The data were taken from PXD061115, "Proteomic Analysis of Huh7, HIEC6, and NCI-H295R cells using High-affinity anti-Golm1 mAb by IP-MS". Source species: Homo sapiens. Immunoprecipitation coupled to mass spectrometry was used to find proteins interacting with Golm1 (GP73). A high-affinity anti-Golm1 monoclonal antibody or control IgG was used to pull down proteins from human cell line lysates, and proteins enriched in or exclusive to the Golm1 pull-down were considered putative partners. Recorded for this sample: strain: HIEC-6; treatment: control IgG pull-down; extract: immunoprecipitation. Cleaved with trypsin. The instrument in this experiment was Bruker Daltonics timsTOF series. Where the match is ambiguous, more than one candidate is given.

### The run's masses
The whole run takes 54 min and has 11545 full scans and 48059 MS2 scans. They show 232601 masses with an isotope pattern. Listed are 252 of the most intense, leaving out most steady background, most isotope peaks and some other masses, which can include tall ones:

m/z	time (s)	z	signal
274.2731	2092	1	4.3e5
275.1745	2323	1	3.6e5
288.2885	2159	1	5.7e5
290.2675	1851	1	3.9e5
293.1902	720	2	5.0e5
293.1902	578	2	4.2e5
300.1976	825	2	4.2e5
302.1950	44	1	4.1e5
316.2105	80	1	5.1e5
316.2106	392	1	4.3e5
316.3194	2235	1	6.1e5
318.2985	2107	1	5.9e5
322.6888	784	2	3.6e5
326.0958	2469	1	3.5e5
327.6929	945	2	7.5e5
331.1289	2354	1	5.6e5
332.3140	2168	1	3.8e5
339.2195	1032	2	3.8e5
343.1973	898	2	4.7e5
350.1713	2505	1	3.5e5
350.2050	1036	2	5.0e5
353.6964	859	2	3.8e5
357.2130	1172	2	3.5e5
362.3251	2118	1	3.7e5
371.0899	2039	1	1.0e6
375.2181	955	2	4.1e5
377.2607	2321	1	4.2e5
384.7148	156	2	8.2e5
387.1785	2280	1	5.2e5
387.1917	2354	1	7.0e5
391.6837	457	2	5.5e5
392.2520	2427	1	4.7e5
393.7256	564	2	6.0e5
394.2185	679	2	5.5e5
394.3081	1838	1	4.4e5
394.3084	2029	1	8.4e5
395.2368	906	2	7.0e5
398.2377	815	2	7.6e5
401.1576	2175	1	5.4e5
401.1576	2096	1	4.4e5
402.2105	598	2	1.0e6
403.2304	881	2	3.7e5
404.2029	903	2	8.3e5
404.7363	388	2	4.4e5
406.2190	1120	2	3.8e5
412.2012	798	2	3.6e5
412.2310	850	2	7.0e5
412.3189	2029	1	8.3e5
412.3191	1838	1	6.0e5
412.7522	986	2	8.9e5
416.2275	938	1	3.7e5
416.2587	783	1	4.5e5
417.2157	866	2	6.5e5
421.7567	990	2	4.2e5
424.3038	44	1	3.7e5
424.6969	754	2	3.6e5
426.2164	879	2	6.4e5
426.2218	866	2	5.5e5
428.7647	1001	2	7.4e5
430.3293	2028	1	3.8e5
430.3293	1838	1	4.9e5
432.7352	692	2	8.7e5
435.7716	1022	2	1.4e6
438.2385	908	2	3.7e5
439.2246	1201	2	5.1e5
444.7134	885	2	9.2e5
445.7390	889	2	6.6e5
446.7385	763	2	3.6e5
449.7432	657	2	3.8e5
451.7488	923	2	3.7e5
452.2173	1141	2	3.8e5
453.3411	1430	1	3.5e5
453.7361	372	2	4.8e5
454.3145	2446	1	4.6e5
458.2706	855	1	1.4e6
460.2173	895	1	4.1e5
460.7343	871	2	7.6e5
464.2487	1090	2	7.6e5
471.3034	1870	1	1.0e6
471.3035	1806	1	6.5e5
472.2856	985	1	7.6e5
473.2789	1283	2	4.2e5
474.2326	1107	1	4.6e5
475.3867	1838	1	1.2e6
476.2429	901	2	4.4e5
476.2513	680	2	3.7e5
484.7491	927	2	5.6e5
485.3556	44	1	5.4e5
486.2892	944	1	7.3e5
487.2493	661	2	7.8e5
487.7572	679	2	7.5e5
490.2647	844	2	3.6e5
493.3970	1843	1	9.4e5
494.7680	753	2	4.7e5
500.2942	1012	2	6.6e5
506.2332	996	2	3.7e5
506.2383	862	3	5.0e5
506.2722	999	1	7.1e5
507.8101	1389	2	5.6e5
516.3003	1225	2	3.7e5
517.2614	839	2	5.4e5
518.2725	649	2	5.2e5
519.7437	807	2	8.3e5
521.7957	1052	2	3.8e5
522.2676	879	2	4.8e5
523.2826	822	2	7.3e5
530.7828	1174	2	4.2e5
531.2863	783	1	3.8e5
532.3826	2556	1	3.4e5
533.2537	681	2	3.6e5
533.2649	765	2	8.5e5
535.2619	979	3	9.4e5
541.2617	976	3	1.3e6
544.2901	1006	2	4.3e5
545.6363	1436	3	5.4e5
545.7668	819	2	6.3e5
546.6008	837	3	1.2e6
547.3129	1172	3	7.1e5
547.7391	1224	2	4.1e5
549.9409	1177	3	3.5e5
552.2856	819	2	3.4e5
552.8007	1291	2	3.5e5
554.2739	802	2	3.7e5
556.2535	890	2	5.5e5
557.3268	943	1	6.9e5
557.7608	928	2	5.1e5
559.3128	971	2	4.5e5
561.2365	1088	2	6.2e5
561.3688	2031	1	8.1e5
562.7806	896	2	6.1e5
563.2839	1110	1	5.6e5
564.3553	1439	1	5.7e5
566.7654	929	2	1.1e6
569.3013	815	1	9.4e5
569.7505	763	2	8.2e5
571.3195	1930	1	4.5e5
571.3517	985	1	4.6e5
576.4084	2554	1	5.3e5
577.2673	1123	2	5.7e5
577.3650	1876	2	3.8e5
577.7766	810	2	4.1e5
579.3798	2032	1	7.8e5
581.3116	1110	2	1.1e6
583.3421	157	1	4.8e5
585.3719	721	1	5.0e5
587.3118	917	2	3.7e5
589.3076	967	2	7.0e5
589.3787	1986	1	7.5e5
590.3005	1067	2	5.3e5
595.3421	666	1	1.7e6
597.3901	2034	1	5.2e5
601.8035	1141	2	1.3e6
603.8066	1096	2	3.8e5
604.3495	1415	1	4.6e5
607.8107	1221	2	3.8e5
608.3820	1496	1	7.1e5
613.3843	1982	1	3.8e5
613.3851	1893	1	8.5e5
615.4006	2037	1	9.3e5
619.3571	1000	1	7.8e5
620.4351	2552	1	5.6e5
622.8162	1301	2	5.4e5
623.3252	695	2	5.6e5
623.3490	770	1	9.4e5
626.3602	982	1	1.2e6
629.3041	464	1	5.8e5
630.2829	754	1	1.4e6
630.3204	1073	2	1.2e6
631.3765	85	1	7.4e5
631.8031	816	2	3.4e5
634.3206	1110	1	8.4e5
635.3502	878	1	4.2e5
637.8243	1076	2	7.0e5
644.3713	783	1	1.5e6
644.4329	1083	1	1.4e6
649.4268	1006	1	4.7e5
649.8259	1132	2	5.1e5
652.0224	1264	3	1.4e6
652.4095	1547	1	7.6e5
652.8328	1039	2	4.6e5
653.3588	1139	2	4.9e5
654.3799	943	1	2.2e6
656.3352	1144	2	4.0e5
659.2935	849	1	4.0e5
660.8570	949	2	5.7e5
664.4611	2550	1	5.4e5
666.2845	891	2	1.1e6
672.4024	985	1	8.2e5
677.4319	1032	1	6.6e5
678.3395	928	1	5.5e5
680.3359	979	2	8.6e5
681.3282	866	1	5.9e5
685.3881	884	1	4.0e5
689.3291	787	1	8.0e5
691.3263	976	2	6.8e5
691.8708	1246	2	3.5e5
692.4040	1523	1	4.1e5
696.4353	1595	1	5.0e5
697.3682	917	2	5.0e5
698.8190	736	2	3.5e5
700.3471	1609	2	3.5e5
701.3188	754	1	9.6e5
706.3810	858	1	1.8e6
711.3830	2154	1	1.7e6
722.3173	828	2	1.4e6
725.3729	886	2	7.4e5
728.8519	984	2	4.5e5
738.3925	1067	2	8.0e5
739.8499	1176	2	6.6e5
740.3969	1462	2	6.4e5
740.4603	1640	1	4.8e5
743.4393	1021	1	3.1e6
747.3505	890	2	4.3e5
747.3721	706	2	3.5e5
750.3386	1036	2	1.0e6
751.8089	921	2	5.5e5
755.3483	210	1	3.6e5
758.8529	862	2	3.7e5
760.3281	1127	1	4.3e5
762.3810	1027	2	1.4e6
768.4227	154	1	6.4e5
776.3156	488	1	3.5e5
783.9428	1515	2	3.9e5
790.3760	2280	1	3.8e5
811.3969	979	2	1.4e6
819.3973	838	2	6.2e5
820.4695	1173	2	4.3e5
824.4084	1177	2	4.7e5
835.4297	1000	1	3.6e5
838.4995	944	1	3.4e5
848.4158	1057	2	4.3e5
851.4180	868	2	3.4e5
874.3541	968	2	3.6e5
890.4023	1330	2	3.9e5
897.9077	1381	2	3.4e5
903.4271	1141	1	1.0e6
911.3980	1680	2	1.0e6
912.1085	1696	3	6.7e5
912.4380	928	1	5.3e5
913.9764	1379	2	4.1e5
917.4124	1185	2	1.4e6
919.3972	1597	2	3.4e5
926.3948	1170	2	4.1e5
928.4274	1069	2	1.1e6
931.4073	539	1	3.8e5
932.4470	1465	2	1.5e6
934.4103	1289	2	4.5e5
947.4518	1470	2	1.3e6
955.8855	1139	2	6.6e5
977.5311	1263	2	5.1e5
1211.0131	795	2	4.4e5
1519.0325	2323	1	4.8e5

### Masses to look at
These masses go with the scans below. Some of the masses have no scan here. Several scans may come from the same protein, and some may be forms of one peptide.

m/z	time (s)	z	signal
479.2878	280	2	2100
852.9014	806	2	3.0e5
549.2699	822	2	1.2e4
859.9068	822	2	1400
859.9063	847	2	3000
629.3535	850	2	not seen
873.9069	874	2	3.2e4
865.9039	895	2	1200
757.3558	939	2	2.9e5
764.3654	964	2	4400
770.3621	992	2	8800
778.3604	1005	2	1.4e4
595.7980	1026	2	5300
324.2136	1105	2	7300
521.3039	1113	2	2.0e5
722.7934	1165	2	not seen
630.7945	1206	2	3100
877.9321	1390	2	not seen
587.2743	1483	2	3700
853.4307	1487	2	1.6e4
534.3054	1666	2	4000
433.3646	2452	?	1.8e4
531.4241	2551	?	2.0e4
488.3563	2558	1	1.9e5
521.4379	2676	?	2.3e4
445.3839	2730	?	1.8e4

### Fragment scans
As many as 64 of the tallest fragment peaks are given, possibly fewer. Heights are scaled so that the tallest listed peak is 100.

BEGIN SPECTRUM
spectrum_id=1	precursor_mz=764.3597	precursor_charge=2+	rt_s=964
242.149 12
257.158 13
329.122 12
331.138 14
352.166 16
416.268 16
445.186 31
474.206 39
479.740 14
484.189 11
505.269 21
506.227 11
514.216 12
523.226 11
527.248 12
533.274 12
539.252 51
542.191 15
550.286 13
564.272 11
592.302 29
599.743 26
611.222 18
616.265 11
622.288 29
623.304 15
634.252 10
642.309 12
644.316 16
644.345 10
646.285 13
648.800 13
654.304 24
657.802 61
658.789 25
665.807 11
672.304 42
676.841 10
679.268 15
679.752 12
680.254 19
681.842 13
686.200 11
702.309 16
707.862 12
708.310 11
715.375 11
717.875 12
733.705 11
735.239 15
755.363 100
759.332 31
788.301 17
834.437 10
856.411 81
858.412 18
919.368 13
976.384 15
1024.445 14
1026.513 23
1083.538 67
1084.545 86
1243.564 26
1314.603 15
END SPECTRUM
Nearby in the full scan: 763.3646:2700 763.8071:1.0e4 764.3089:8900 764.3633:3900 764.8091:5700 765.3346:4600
Shortlist:
1. GGVAC[Carbamidomethyl]GGLTYSSTAGR[Methyl], fairly confident, 85%
2. anything else, doubtful, 15%
Marked peaks:
- 505.269: y5+
- 592.302: y6+ +S
- 755.363: y7+ +Y
- 856.411: y8+ +T
- 1026.513: y10+ +GL
- 1083.538: y11+ +G
- 1243.564: y12+ +C[Carbamidomethyl]
- 622.288: y12++
- 1314.603: y13+ +A
- 657.802: y13++
- 445.186: b5+
- 672.304: b8+ +GGL
- 533.274: y11-H2O++
- 648.800: y13-H2O++
- 484.189: b6-H2O+
- 654.304: b8-H2O+
- 644.316: a8+
- 1084.545: y11+ isotope

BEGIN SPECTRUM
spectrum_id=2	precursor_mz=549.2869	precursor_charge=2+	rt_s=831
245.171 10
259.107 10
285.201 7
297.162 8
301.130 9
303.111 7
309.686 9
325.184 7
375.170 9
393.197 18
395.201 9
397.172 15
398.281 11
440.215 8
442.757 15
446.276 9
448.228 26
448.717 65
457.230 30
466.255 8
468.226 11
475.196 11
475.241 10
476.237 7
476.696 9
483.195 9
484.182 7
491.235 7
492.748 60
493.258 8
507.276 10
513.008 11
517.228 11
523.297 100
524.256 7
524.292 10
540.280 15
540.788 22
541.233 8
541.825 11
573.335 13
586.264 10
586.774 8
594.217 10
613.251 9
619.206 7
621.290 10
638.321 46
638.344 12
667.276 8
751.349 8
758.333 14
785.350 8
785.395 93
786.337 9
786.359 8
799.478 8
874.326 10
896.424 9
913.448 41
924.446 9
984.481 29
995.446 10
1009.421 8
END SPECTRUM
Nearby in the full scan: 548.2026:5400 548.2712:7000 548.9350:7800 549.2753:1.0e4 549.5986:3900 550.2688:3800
Shortlist:
1. LAQFDYGRK, confident, 99%
From: ATPase family AAA domain-containing protein 3A (ATAD3A, Q9NVI7) (or a close relative)
Marked peaks:
- 523.297: y4+
- 638.321: y5+ +D
- 785.395: y6+ +F
- 393.197: y6++
- 913.448: y7+ +Q
- 457.230: y7++
- 984.481: y8+ +A
- 492.748: y8++
- 476.237: b8++
- 285.201: y2-H2O+
- 621.290: y5-NH3+
- 896.424: y7-NH3+
- 448.228: y7-H2O++
- 448.717: y7-NH3++
- 540.280: p-H2O++

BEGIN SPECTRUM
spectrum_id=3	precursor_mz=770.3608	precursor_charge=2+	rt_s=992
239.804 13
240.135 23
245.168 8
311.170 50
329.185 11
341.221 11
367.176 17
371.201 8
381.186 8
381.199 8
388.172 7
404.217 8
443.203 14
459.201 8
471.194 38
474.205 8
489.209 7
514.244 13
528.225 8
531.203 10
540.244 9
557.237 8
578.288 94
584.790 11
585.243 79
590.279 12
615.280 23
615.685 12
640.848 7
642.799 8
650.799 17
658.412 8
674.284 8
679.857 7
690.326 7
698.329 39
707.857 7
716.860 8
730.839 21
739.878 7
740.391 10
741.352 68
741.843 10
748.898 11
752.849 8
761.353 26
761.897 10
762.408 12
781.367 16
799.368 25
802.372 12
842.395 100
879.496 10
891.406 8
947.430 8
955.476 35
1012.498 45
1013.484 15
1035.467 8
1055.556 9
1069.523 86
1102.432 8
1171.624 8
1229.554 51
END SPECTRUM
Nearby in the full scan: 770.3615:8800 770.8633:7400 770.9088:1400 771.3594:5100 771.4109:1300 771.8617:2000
Shortlist:
1. [Delta:H(2)C(2)]-GGVAC[Carbamidomethyl]GGLTYSSTAGR, fairly confident, 85%
2. anything else, doubtful, 15%
Marked peaks:
- 404.217: y4+
- 578.288: y6+ +SS
- 741.352: y7+ +Y
- 842.395: y8+ +T
- 955.476: y9+ +L
- 1012.498: y10+ +G
- 1069.523: y11+ +G
- 1229.554: y12+ +C[Carbamidomethyl]
- 615.280: y12++
- 650.799: y13++ +A
- 240.135: b3+ +[Delta:H(2)C(2)]-GGV
- 311.170: b4+ +A
- 471.194: b5+ +C[Carbamidomethyl]
- 528.225: b6+ +G
- 585.243: b7+ +G
- 698.329: b8+ +L
- 799.368: b9+ +T
- 781.367: b9-H2O+
- 443.203: a5+
- 761.353: p-H2O++

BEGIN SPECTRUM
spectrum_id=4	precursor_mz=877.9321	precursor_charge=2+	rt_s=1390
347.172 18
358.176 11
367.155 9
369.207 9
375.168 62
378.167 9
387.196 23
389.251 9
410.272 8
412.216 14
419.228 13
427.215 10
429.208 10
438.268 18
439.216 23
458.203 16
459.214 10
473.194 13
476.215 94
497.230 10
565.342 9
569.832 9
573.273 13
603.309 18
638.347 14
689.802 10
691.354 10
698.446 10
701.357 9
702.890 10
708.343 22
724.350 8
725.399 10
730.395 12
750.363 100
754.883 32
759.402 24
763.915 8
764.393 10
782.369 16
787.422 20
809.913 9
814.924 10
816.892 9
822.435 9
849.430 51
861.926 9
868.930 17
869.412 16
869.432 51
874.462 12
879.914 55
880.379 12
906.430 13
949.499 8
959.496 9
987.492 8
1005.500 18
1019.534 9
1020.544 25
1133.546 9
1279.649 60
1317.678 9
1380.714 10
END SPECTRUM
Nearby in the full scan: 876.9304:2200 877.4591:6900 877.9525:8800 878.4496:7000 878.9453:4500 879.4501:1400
Shortlist:
1. M[Oxidation]VQTPYGIVPDVYEK, confident, 99%
From: Dual specificity protein phosphatase 14 (DUSP14, O95147)
Marked peaks:
- 439.216: y3+ +YEK
- 750.363: y6+ +PDV
- 849.430: y7+ +V
- 1019.534: y9+ +GI
- 1279.649: y11+ +PY
- 754.883: y13++ +QT
- 375.168: b3+ +M[Oxidation]VQ
- 476.215: b4+ +T
- 573.273: b5+ +P
- 906.430: b8+ +YGI
- 1005.500: b9+ +V
- 412.216: b4-CH4SO+
- 458.203: b4-H2O+
- 987.492: b9-H2O+
- 347.172: a3+
- 868.930: p-H2O++
- 869.412: p-NH3++
Probably mixed in: LPQVAEEISGPLTSANK, charge 2, m/z 877.47; its peaks: b4+ 438.268, b6+ 638.347, y8+ 787.422, y9+ 874.462

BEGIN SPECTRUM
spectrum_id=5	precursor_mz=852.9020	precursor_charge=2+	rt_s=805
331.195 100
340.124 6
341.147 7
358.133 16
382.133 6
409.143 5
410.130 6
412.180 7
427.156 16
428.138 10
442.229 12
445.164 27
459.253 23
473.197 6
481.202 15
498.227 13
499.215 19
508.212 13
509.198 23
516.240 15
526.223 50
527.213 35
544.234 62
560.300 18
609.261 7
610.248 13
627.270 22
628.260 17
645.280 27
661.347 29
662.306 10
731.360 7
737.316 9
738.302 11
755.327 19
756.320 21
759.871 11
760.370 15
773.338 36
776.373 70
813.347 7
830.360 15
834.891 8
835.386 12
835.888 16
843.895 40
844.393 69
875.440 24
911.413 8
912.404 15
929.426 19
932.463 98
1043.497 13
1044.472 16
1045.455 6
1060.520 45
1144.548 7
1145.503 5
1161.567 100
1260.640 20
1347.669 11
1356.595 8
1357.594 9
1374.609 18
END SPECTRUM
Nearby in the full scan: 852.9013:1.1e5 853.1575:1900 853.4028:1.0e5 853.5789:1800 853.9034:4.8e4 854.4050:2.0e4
Shortlist:
1. ADGNSVTQGVDTTQPSK, confident, 99%
Marked peaks:
- 331.195: y3+ +PSK
- 459.253: y4+ +Q
- 560.300: y5+ +T
- 661.347: y6+ +T
- 776.373: y7+ +D
- 875.440: y8+ +V
- 932.463: y9+ +G
- 1060.520: y10+ +Q
- 1161.567: y11+ +T
- 1260.640: y12+ +V
- 1347.669: y13+ +S
- 731.360: y14++ +N
- 759.871: y15++ +G
- 358.133: b4+
- 445.164: b5+ +S
- 544.234: b6+ +V
- 645.280: b7+ +T
- 773.338: b8+ +Q
- 830.360: b9+ +G
- 929.426: b10+ +V
- 1145.503: b12+ +DT
- 1374.609: b14+ +TQ
- 442.229: y4-NH3+
- 1043.497: y10-NH3+
- 1144.548: y11-NH3+
- 340.124: b4-H2O+
- 427.156: b5-H2O+
- 428.138: b5-NH3+
- 526.223: b6-H2O+
- 627.270: b7-H2O+
- 628.260: b7-NH3+
- 755.327: b8-H2O+
- 911.413: b10-H2O+
- 912.404: b10-NH3+
- 1356.595: b14-H2O+
- 516.240: a6+
- 843.895: p-H2O++
- 844.393: p-NH3++
- 760.370: y15++ isotope
- 1357.594: b14-H2O+ isotope

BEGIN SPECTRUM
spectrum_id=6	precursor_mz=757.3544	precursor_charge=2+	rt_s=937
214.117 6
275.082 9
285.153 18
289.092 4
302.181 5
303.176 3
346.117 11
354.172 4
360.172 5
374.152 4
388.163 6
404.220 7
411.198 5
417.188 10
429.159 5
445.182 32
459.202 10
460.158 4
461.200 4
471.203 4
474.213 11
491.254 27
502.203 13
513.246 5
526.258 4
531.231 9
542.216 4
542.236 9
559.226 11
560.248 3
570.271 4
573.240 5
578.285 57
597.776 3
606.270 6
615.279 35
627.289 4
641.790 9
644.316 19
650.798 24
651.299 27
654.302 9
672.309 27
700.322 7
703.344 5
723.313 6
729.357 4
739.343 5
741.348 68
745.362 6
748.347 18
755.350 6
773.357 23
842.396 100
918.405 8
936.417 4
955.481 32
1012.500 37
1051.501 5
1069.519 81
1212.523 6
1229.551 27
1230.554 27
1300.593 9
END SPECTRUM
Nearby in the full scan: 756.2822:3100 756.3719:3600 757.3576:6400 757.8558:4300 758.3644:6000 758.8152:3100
Relative to scan 1, the neutral mass is about 14.01 Da lighter. Shared peaks include that scan's b5+ and b8+. Shifted by that mass: that scan's y5+ to 491.254, y6+ to 578.285, y7+ to 741.348, y8+ to 842.396, y10+ to 1012.500.
Shortlist:
1. GGVAC[Carbamidomethyl]GGLTYSSTAGR, confident, 99%
Marked peaks:
- 303.176: y3+ +AGR
- 404.220: y4+ +T
- 491.254: y5+ +S
- 578.285: y6+ +S
- 741.348: y7+ +Y
- 842.396: y8+ +T
- 955.481: y9+ +L
- 1012.500: y10+ +G
- 1069.519: y11+ +G
- 1229.551: y12+ +C[Carbamidomethyl]
- 615.279: y12++
- 1300.593: y13+ +A
- 650.798: y13++
- 214.117: b3+ +GGV
- 285.153: b4+ +A
- 445.182: b5+ +C[Carbamidomethyl]
- 502.203: b6+ +G
- 559.226: b7+ +G
- 672.309: b8+ +L
- 773.357: b9+ +T
- 936.417: b10+ +Y
- 1051.501: y11-H2O+
- 526.258: y11-H2O++
- 1212.523: y12-NH3+
- 606.270: y12-H2O++
- 641.790: y13-H2O++
- 654.302: b8-H2O+
- 755.350: b9-H2O+
- 918.405: b10-H2O+
- 417.188: a5+
- 474.213: a6+
- 531.231: a7+
- 644.316: a8+
- 745.362: a9+
- 748.347: p-H2O++
- 346.117: int AC[Carbamidomethyl]GG
- 388.163: int GVAC[Carbamidomethyl]
- 651.299: y13++ isotope
- 1230.554: y12+ isotope

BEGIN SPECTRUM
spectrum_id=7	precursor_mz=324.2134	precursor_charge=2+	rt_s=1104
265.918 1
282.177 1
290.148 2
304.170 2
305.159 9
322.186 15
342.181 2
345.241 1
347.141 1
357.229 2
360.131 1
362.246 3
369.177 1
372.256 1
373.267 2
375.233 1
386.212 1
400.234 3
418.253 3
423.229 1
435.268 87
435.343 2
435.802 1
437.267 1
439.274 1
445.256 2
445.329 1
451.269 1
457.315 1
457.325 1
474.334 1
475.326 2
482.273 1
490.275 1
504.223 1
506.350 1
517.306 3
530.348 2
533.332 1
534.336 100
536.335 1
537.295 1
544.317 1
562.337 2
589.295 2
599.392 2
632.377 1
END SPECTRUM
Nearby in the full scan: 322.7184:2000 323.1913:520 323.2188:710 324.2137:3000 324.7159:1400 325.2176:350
Shortlist: none found

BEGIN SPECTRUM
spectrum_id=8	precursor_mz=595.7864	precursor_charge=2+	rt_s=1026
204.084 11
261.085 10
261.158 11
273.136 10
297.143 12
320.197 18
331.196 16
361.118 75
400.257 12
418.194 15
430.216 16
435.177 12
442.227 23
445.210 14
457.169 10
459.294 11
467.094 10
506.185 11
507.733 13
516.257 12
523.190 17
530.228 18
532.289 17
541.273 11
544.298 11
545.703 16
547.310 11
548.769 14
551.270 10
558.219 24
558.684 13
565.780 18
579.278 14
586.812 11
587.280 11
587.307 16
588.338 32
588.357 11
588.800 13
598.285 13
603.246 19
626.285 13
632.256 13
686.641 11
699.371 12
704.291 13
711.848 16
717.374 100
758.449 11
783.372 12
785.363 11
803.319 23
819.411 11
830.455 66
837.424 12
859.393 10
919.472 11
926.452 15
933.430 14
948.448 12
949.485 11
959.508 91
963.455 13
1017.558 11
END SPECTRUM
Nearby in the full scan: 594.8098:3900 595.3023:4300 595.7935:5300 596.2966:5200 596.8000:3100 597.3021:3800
Shortlist:
1. C[Carbamidomethyl]AELEEALQK, confident, 99%
From: Citron Rho-interacting kinase (CIT, O14578)
Marked peaks:
- 459.294: y4+
- 588.338: y5+ +E
- 717.374: y6+ +E
- 830.455: y7+ +L
- 959.508: y8+ +E
- 361.118: b3+ +C[Carbamidomethyl]AE
- 603.246: b5+ +LE
- 803.319: b7+ +EA
- 699.371: y6-H2O+
- 204.084: a2+
- 587.280: p-NH3++
- 442.227: int EALQ

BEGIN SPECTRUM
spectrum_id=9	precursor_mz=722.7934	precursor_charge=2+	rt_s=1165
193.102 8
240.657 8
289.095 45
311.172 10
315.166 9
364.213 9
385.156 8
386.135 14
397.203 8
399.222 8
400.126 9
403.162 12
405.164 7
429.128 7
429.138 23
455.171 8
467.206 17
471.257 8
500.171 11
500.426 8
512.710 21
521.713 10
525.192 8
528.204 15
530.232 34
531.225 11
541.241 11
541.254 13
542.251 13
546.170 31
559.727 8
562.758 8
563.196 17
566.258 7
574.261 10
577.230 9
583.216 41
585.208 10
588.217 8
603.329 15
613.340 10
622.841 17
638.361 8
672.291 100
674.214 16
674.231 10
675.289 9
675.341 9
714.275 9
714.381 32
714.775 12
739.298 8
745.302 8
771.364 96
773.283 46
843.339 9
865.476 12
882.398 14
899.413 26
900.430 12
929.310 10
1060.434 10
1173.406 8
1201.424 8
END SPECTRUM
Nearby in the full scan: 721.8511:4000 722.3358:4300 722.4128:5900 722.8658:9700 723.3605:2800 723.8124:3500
Shortlist:
1. C[Pyro-carbamidomethyl]LEC[Carbamidomethyl]QVMC[Carbamidomethyl]HPK, tentative, 50%
2. anything else, tentative, 50%
From: Citron Rho-interacting kinase (CIT, O14578), if the peptide is right
Marked peaks:
- 541.254: y4+
- 672.291: y5+ +M
- 771.364: y6+ +V
- 899.413: y7+ +Q
- 530.232: y8++ +C[Carbamidomethyl]
- 386.135: b3+ +C[Pyro-carbamidomethyl]LE
- 546.170: b4+ +C[Carbamidomethyl]
- 674.231: b5+ +Q
- 773.283: b6+ +V
- 1201.424: b9+ +MC[Carbamidomethyl]H
- 882.398: y7-NH3+
- 521.713: y8-NH3++
- 745.302: a6+
- 714.275: p-NH3++
- 385.156: int LEC[Carbamidomethyl]-H2O
- 403.162: int LEC[Carbamidomethyl]
- 429.138: int MC[Carbamidomethyl]H
- 528.204: int VMC[Carbamidomethyl]H
- 531.225: int LEC[Carbamidomethyl]Q
- 714.775: p-NH3++ isotope

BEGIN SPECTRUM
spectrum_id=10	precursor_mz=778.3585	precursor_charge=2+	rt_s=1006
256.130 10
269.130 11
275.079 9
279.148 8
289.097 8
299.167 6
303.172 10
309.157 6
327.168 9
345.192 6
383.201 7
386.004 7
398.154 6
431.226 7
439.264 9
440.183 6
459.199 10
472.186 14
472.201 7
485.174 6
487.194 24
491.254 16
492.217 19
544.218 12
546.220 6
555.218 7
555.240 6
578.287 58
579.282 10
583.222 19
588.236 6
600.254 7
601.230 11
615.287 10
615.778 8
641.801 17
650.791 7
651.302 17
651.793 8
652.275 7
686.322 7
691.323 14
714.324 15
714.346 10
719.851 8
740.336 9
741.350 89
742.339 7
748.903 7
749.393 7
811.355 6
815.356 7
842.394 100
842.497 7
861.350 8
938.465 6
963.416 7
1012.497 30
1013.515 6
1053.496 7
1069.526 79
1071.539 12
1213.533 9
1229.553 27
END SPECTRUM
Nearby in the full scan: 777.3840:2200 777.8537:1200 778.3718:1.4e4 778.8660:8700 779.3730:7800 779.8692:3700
Compared with scan 6, the neutral mass is about 42.01 Da heavier. The peaks in common include that scan's y6+, y7+, y8+, y10+, y11+, y12+, y12++ and y13++. Shifted by that mass: that scan's b3+ to 256.130, b4+ to 327.168, b5+ to 487.194, b6+ to 544.218, b7+ to 601.230.
Shortlist:
1. [Acetyl]-GGVAC[Carbamidomethyl]GGLTYSSTAGR, fairly confident, 85%
2. anything else, doubtful, 15%
Marked peaks:
- 303.172: y3+ +AGR
- 491.254: y5+ +ST
- 578.287: y6+ +S
- 741.350: y7+ +Y
- 842.394: y8+ +T
- 1012.497: y10+ +GL
- 1069.526: y11+ +G
- 1229.553: y12+ +C[Carbamidomethyl]
- 615.287: y12++
- 650.791: y13++ +A
- 256.130: b3+ +[Acetyl]-GGV
- 327.168: b4+ +A
- 487.194: b5+ +C[Carbamidomethyl]
- 544.218: b6+ +G
- 601.230: b7+ +G
- 714.324: b8+ +L
- 815.356: b9+ +T
- 938.465: y9-NH3+
- 641.801: y13-H2O++
- 691.323: y14-H2O++
- 719.851: y15-H2O++
- 309.157: b4-H2O+
- 583.222: b7-H2O+
- 459.199: a5+
- 686.322: a8+
- 275.079: int C[Carbamidomethyl]GG
- 289.097: int AC[Carbamidomethyl]G

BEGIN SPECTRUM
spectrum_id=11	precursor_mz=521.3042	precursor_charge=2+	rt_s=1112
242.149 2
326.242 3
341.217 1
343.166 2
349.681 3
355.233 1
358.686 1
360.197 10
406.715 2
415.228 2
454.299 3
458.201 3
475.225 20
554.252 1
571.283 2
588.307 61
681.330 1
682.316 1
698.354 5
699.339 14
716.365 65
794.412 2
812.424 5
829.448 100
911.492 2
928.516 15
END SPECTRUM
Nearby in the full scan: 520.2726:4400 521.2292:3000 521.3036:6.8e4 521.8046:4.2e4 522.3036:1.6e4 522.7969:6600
Shortlist:
1. IVLQIDNAR, confident, 99%
From: Keratin, type I cytoskeletal 18 (KRT18, P05783) (or a close relative)
Marked peaks:
- 360.197: y3+ +NAR
- 475.225: y4+ +D
- 588.307: y5+ +I
- 716.365: y6+ +Q
- 358.686: y6++
- 829.448: y7+ +L
- 415.228: y7++
- 928.516: y8+ +V
- 326.242: b3+ +IVL
- 454.299: b4+ +Q
- 458.201: y4-NH3+
- 571.283: y5-NH3+
- 698.354: y6-H2O+
- 699.339: y6-NH3+
- 349.681: y6-H2O++
- 812.424: y7-NH3+
- 406.715: y7-NH3++
- 911.492: y8-NH3+
- 242.149: int LQ
- 341.217: int VLQ
- 355.233: int LQI

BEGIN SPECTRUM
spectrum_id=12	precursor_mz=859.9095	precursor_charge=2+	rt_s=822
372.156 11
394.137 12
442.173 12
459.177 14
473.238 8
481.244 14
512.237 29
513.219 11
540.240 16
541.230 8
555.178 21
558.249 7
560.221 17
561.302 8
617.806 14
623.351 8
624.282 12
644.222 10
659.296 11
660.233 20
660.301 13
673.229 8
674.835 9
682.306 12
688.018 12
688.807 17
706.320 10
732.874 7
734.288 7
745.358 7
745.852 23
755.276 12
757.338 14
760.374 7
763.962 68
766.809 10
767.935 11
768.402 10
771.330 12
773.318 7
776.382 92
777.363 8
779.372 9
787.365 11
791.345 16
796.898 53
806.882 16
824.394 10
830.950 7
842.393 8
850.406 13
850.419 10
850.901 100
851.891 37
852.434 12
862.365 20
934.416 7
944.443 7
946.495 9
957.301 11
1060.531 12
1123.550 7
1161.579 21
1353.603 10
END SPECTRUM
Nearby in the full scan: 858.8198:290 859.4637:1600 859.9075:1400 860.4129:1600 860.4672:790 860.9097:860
Shortlist: unassigned

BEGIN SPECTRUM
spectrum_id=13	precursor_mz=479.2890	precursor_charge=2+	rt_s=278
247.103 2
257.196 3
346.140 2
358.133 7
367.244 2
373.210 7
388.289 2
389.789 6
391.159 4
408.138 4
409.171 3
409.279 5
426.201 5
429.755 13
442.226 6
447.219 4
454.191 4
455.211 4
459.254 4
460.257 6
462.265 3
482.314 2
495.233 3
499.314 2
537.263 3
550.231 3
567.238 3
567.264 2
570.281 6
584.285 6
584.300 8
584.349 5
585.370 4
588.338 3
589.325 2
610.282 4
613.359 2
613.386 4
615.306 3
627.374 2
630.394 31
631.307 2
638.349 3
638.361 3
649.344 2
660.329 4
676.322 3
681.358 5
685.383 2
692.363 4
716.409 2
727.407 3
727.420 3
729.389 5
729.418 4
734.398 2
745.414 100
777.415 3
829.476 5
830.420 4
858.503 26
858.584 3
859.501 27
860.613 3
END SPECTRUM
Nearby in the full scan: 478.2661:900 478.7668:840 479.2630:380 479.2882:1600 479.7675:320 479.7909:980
Shortlist:
1. VLDNQIKK, confident, 99%
From: Citron Rho-interacting kinase (CIT, O14578)
Marked peaks:
- 388.289: y3+ +IKK
- 630.394: y5+ +NQ
- 745.414: y6+ +D
- 373.210: y6++
- 858.503: y7+ +L
- 429.755: y7++
- 442.226: b4+
- 570.281: b5+ +Q
- 257.196: y2-H2O+
- 499.314: y4-NH3+
- 613.359: y5-NH3+
- 727.407: y6-H2O+
- 358.133: int DNQ
- 859.501: y7+ isotope

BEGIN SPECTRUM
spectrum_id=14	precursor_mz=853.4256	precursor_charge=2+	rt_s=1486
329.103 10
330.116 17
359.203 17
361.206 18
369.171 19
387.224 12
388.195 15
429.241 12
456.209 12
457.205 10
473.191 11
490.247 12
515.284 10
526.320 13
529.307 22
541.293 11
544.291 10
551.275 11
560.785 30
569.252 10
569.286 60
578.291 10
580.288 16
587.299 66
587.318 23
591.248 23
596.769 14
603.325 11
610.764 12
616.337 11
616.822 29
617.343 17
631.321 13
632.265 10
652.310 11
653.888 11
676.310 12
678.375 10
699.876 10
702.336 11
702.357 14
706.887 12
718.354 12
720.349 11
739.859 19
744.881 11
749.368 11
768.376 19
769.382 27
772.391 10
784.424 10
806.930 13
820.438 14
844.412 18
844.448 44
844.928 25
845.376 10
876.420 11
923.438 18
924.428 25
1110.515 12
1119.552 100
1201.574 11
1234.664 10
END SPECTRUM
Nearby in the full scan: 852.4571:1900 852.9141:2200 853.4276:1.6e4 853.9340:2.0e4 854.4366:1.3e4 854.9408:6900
Shortlist: no peptide assigned

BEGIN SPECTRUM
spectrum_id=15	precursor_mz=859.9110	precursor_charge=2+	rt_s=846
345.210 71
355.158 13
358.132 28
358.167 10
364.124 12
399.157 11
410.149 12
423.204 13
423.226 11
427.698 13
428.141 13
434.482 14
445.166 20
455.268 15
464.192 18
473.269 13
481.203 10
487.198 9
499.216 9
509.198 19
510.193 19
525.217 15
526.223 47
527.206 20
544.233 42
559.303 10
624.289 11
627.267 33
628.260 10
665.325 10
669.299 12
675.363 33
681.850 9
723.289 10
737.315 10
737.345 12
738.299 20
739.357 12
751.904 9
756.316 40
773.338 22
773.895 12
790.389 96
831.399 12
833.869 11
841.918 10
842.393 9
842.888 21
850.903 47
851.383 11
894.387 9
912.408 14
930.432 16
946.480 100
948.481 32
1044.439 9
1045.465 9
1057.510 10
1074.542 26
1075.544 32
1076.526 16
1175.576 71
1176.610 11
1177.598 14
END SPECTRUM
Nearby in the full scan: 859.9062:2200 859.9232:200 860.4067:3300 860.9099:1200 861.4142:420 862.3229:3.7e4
Shortlist: unidentified

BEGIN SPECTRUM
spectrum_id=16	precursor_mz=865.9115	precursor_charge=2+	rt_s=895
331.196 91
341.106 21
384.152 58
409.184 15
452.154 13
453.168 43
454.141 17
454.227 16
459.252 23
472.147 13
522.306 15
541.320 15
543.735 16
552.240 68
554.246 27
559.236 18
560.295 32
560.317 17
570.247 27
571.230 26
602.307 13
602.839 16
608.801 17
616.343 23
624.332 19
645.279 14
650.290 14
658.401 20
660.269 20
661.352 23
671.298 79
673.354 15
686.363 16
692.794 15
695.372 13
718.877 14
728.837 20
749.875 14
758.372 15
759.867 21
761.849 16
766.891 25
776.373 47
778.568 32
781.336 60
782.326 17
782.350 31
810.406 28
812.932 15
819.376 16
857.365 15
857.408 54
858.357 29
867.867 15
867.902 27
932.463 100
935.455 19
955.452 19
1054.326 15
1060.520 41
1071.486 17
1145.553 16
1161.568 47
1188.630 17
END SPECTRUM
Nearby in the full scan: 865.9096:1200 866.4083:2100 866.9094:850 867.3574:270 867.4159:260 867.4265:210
Compared with scan 5, this peptide measures about 26.02 Da heavier. Shared peaks include that scan's y4+, y5+, y6+, y7+, y9+, y10+, y11+ and y15++. Moved by the same mass: scan 5's b4+ to 384.152, b6+ to 570.247, b7+ to 671.298, b10+ to 955.452.
Shortlist:
1. [Delta:H(2)C(2)]-ADGNSVTQGVDTTQPSK, fairly confident, 90%
Marked peaks:
- 331.196: y3+ +PSK
- 459.252: y4+ +Q
- 560.295: y5+ +T
- 661.352: y6+ +T
- 776.373: y7+ +D
- 932.463: y9+ +GV
- 1060.520: y10+ +Q
- 1161.568: y11+ +T
- 759.867: y15++
- 384.152: b4+
- 570.247: b6+ +SV
- 671.298: b7+ +T
- 955.452: b10+ +QGV
- 758.372: y7-H2O+
- 453.168: b5-H2O+
- 552.240: b6-H2O+
- 781.336: b8-H2O+
- 782.326: b8-NH3+
- 857.408: p-NH3++

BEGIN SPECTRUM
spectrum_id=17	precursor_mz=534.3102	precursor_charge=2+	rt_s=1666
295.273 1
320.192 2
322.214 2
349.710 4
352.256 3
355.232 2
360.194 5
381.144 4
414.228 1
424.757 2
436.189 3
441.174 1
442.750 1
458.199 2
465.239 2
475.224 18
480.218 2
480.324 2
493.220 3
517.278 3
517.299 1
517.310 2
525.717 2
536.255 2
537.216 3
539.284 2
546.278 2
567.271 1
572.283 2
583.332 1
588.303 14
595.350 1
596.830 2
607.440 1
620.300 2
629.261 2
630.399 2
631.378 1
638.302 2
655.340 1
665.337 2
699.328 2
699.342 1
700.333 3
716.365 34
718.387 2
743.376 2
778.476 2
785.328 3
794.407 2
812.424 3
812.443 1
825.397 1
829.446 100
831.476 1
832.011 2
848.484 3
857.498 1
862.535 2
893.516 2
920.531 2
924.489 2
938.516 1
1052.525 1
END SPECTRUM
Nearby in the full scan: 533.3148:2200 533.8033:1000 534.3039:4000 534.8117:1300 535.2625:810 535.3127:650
Compared with scan 11, the neutral mass is about 26.01 Da heavier. Shared peaks include that scan's y3+, y4+, y5+, y6+ and y7+. Shifted by that mass: that scan's b3+ to 352.256.
Shortlist:
1. [Delta:H(2)C(2)]-IVLQIDNAR, fairly confident, 85%
2. anything else, doubtful, 15%
From: Keratin, type I cytoskeletal 18 (KRT18, P05783) (or a close relative)
Marked peaks:
- 360.194: y3+ +NAR
- 475.224: y4+ +D
- 588.303: y5+ +I
- 716.365: y6+ +Q
- 829.446: y7+ +L
- 352.256: b3+ +[Delta:H(2)C(2)]-IVL
- 480.324: b4+ +Q
- 893.516: b8+
- 458.199: y4-NH3+
- 699.342: y6-NH3+
- 812.424: y7-NH3+
- 355.232: int LQI

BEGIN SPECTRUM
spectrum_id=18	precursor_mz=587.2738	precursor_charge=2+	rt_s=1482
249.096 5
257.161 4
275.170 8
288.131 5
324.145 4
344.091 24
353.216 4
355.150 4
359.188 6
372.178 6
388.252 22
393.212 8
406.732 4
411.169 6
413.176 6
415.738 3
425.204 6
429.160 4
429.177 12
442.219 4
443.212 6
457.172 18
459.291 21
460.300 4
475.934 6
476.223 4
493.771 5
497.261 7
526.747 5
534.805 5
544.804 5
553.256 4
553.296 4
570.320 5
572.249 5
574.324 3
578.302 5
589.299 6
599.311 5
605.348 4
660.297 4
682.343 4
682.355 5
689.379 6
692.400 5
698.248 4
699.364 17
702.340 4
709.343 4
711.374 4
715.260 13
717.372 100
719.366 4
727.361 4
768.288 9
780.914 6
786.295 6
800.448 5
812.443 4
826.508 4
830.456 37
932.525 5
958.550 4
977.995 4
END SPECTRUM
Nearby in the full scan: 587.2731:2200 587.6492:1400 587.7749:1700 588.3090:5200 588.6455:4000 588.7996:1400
Compared with scan 8, this peptide measures about 17.03 Da lighter. The peaks in common include that scan's y4+, y6+ and y7+. Moved by the same mass: scan 8's b3+ to 344.091, b7+ to 786.295.
Shortlist:
1. C[Pyro-carbamidomethyl]AELEEALQK, leaning, 70%
2. anything else, doubtful, 30%
From: Citron Rho-interacting kinase (CIT, O14578), if the peptide is right
Marked peaks:
- 275.170: y2+ +QK
- 388.252: y3+ +L
- 459.291: y4+ +A
- 717.372: y6+ +EE
- 359.188: y6++
- 830.456: y7+ +L
- 415.738: y7++
- 344.091: b3+ +C[Pyro-carbamidomethyl]AE
- 457.172: b4+ +L
- 715.260: b6+ +EE
- 786.295: b7+ +A
- 257.161: y2-H2O+
- 570.320: y5-H2O+
- 699.364: y6-H2O+
- 812.443: y7-H2O+
- 406.732: y7-H2O++
- 768.288: b7-H2O+
- 429.177: a4+
- 372.178: int ELE
- 443.212: int AELE

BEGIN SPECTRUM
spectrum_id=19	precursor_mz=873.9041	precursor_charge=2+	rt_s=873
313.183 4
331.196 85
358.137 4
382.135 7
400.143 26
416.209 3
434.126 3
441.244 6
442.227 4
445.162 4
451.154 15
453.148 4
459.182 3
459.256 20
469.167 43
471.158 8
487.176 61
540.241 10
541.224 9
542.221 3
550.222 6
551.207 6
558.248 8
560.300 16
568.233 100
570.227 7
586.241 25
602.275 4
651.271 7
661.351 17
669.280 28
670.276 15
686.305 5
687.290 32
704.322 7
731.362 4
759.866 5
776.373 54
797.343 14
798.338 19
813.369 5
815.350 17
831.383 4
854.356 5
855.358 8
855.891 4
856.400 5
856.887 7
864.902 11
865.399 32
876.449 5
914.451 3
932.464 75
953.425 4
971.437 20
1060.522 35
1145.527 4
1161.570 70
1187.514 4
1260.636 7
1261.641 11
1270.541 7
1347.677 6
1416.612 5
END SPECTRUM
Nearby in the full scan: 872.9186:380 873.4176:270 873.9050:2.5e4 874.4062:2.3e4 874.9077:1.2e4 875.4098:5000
Relative to scan 5, the neutral mass is about 42.00 Da heavier. The peaks in common include scan 5's y7+, y9+, y10+, y11+, y12+, y13+, y14++ and y15++. Moved by the same mass: scan 5's b4+ to 400.143, b5+ to 487.176, b6+ to 586.241, b7+ to 687.290, b8+ to 815.350.
Shortlist:
1. [Acetyl]-ADGNSVTQGVDTTQPSK, fairly confident, 85%
2. anything else, doubtful, 15%
Marked peaks:
- 331.196: y3+ +PSK
- 459.256: y4+ +Q
- 560.300: y5+ +T
- 661.351: y6+ +T
- 776.373: y7+ +D
- 932.464: y9+ +GV
- 1060.522: y10+ +Q
- 1161.570: y11+ +T
- 1260.636: y12+ +V
- 1347.677: y13+ +S
- 731.362: y14++ +N
- 759.866: y15++ +G
- 400.143: b4+
- 487.176: b5+ +S
- 586.241: b6+ +V
- 687.290: b7+ +T
- 815.350: b8+ +Q
- 971.437: b10+ +GV
- 1187.514: b12+ +DT
- 1416.612: b14+ +TQ
- 313.183: y3-H2O+
- 441.244: y4-H2O+
- 442.227: y4-NH3+
- 914.451: y9-H2O+
- 382.135: b4-H2O+
- 469.167: b5-H2O+
- 568.233: b6-H2O+
- 669.280: b7-H2O+
- 797.343: b8-H2O+
- 854.356: b9-H2O+
- 953.425: b10-H2O+
- 1270.541: b13-H2O+
- 459.182: a5+
- 558.248: a6+
- 864.902: p-H2O++
- 865.399: p-NH3++
- 416.209: int SVTQ
- 1261.641: y12+ isotope

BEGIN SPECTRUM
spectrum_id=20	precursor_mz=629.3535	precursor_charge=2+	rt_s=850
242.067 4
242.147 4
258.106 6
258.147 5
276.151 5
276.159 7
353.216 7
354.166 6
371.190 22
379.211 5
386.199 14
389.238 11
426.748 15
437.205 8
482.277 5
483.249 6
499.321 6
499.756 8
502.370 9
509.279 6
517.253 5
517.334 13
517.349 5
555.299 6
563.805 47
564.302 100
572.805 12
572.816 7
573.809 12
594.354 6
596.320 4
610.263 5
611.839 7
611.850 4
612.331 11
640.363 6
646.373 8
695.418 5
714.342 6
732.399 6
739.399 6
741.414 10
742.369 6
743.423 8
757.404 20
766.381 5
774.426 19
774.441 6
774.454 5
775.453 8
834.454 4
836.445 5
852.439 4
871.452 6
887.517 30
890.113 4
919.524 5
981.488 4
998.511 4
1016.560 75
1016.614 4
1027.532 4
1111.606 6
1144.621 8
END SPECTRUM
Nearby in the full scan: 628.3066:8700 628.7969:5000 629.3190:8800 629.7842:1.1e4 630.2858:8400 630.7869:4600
Shortlist:
1. IQELQEKLEK, confident, 99%
From: Citron Rho-interacting kinase (CIT, O14578)
Marked peaks:
- 276.159: y2+ +EK
- 389.238: y3+ +L
- 517.334: y4+ +K
- 646.373: y5+ +E
- 774.441: y6+ +Q
- 887.517: y7+ +L
- 1016.560: y8+ +E
- 1144.621: y9+ +Q
- 572.816: y9++
- 242.147: b2+ +IQ
- 371.190: b3+ +E
- 612.331: b5+ +LQ
- 1111.606: b9+
- 258.147: y2-H2O+
- 499.321: y4-H2O+
- 757.404: y6-NH3+
- 379.211: y6-NH3++
- 563.805: y9-H2O++
- 564.302: y9-NH3++
- 354.166: b3-NH3+
- 852.439: b7-NH3+
- 258.106: int QE
- 386.199: int QEK

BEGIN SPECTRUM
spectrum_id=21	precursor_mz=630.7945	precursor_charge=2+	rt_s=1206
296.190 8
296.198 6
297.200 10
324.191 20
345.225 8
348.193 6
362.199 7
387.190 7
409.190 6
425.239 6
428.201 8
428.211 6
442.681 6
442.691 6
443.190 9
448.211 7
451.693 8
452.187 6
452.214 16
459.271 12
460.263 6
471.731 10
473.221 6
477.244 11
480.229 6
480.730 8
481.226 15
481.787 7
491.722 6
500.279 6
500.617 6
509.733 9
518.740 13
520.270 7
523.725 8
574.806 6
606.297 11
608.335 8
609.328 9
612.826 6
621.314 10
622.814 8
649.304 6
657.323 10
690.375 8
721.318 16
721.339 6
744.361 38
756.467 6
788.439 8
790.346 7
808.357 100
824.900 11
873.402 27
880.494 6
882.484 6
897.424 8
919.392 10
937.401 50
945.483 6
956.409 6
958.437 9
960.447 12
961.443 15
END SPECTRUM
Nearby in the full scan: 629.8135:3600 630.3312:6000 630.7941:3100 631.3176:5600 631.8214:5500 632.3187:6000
Shortlist:
1. [Gln->pyro-Glu]-QLVESDM[Oxidation]NGLR, confident, 99%
Marked peaks:
- 345.225: y3+ +GLR
- 459.271: y4+ +N
- 606.297: y5+ +M[Oxidation]
- 721.339: y6+ +D
- 808.357: y7+ +S
- 937.401: y8+ +E
- 518.740: y9++ +V
- 324.191: b3+ +[Gln->pyro-Glu]-QLV
- 744.361: y7-CH4SO+
- 790.346: y7-H2O+
- 873.402: y8-CH4SO+
- 919.392: y8-H2O+
- 509.733: y9-H2O++
- 296.198: a3+

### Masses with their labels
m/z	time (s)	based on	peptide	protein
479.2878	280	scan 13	VLDNQIKK	CIT
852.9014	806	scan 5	ADGNSVTQGVDTTQPSK	-
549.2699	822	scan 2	LAQFDYGRK	ATAD3A (or a close relative)
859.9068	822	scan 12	no label	-
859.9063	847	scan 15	no label	-
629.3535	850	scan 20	IQELQEKLEK	CIT
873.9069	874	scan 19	[Acetyl]-ADGNSVTQGVDTTQPSK	-
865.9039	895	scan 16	[Delta:H(2)C(2)]-ADGNSVTQGVDTTQPSK	-
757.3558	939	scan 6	GGVAC[Carbamidomethyl]GGLTYSSTAGR	-
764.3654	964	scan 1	GGVAC[Carbamidomethyl]GGLTYSSTAGR[Methyl]	-
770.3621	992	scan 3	[Delta:H(2)C(2)]-GGVAC[Carbamidomethyl]GGLTYSSTAGR	-
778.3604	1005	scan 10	[Acetyl]-GGVAC[Carbamidomethyl]GGLTYSSTAGR	-
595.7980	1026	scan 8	C[Carbamidomethyl]AELEEALQK	CIT
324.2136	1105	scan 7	no label	-
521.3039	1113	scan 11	IVLQIDNAR	KRT18 (or a close relative)
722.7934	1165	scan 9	C[Pyro-carbamidomethyl]LEC[Carbamidomethyl]QVMC[Carbamidomethyl]HPK (uncertain)	CIT, if the peptide is right
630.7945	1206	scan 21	[Gln->pyro-Glu]-QLVESDM[Oxidation]NGLR	-
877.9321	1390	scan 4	M[Oxidation]VQTPYGIVPDVYEK	DUSP14
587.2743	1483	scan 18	C[Pyro-carbamidomethyl]AELEEALQK (uncertain)	CIT, if the peptide is right
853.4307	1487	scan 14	no label	-
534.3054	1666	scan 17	[Delta:H(2)C(2)]-IVLQIDNAR	KRT18 (or a close relative)
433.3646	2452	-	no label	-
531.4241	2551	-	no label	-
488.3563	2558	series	likely a PEG-type polymer or detergent, one of a series with steps of C2H4O	-
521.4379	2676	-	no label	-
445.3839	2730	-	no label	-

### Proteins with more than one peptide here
- Scans 8, 13 and 20: 3 peptides of Citron Rho-interacting kinase (CIT, O14578). These scans cover residues 638-647, 727-734 and 1272-1281 of its 2027 residues. Scans 9 and 18 may belong here too.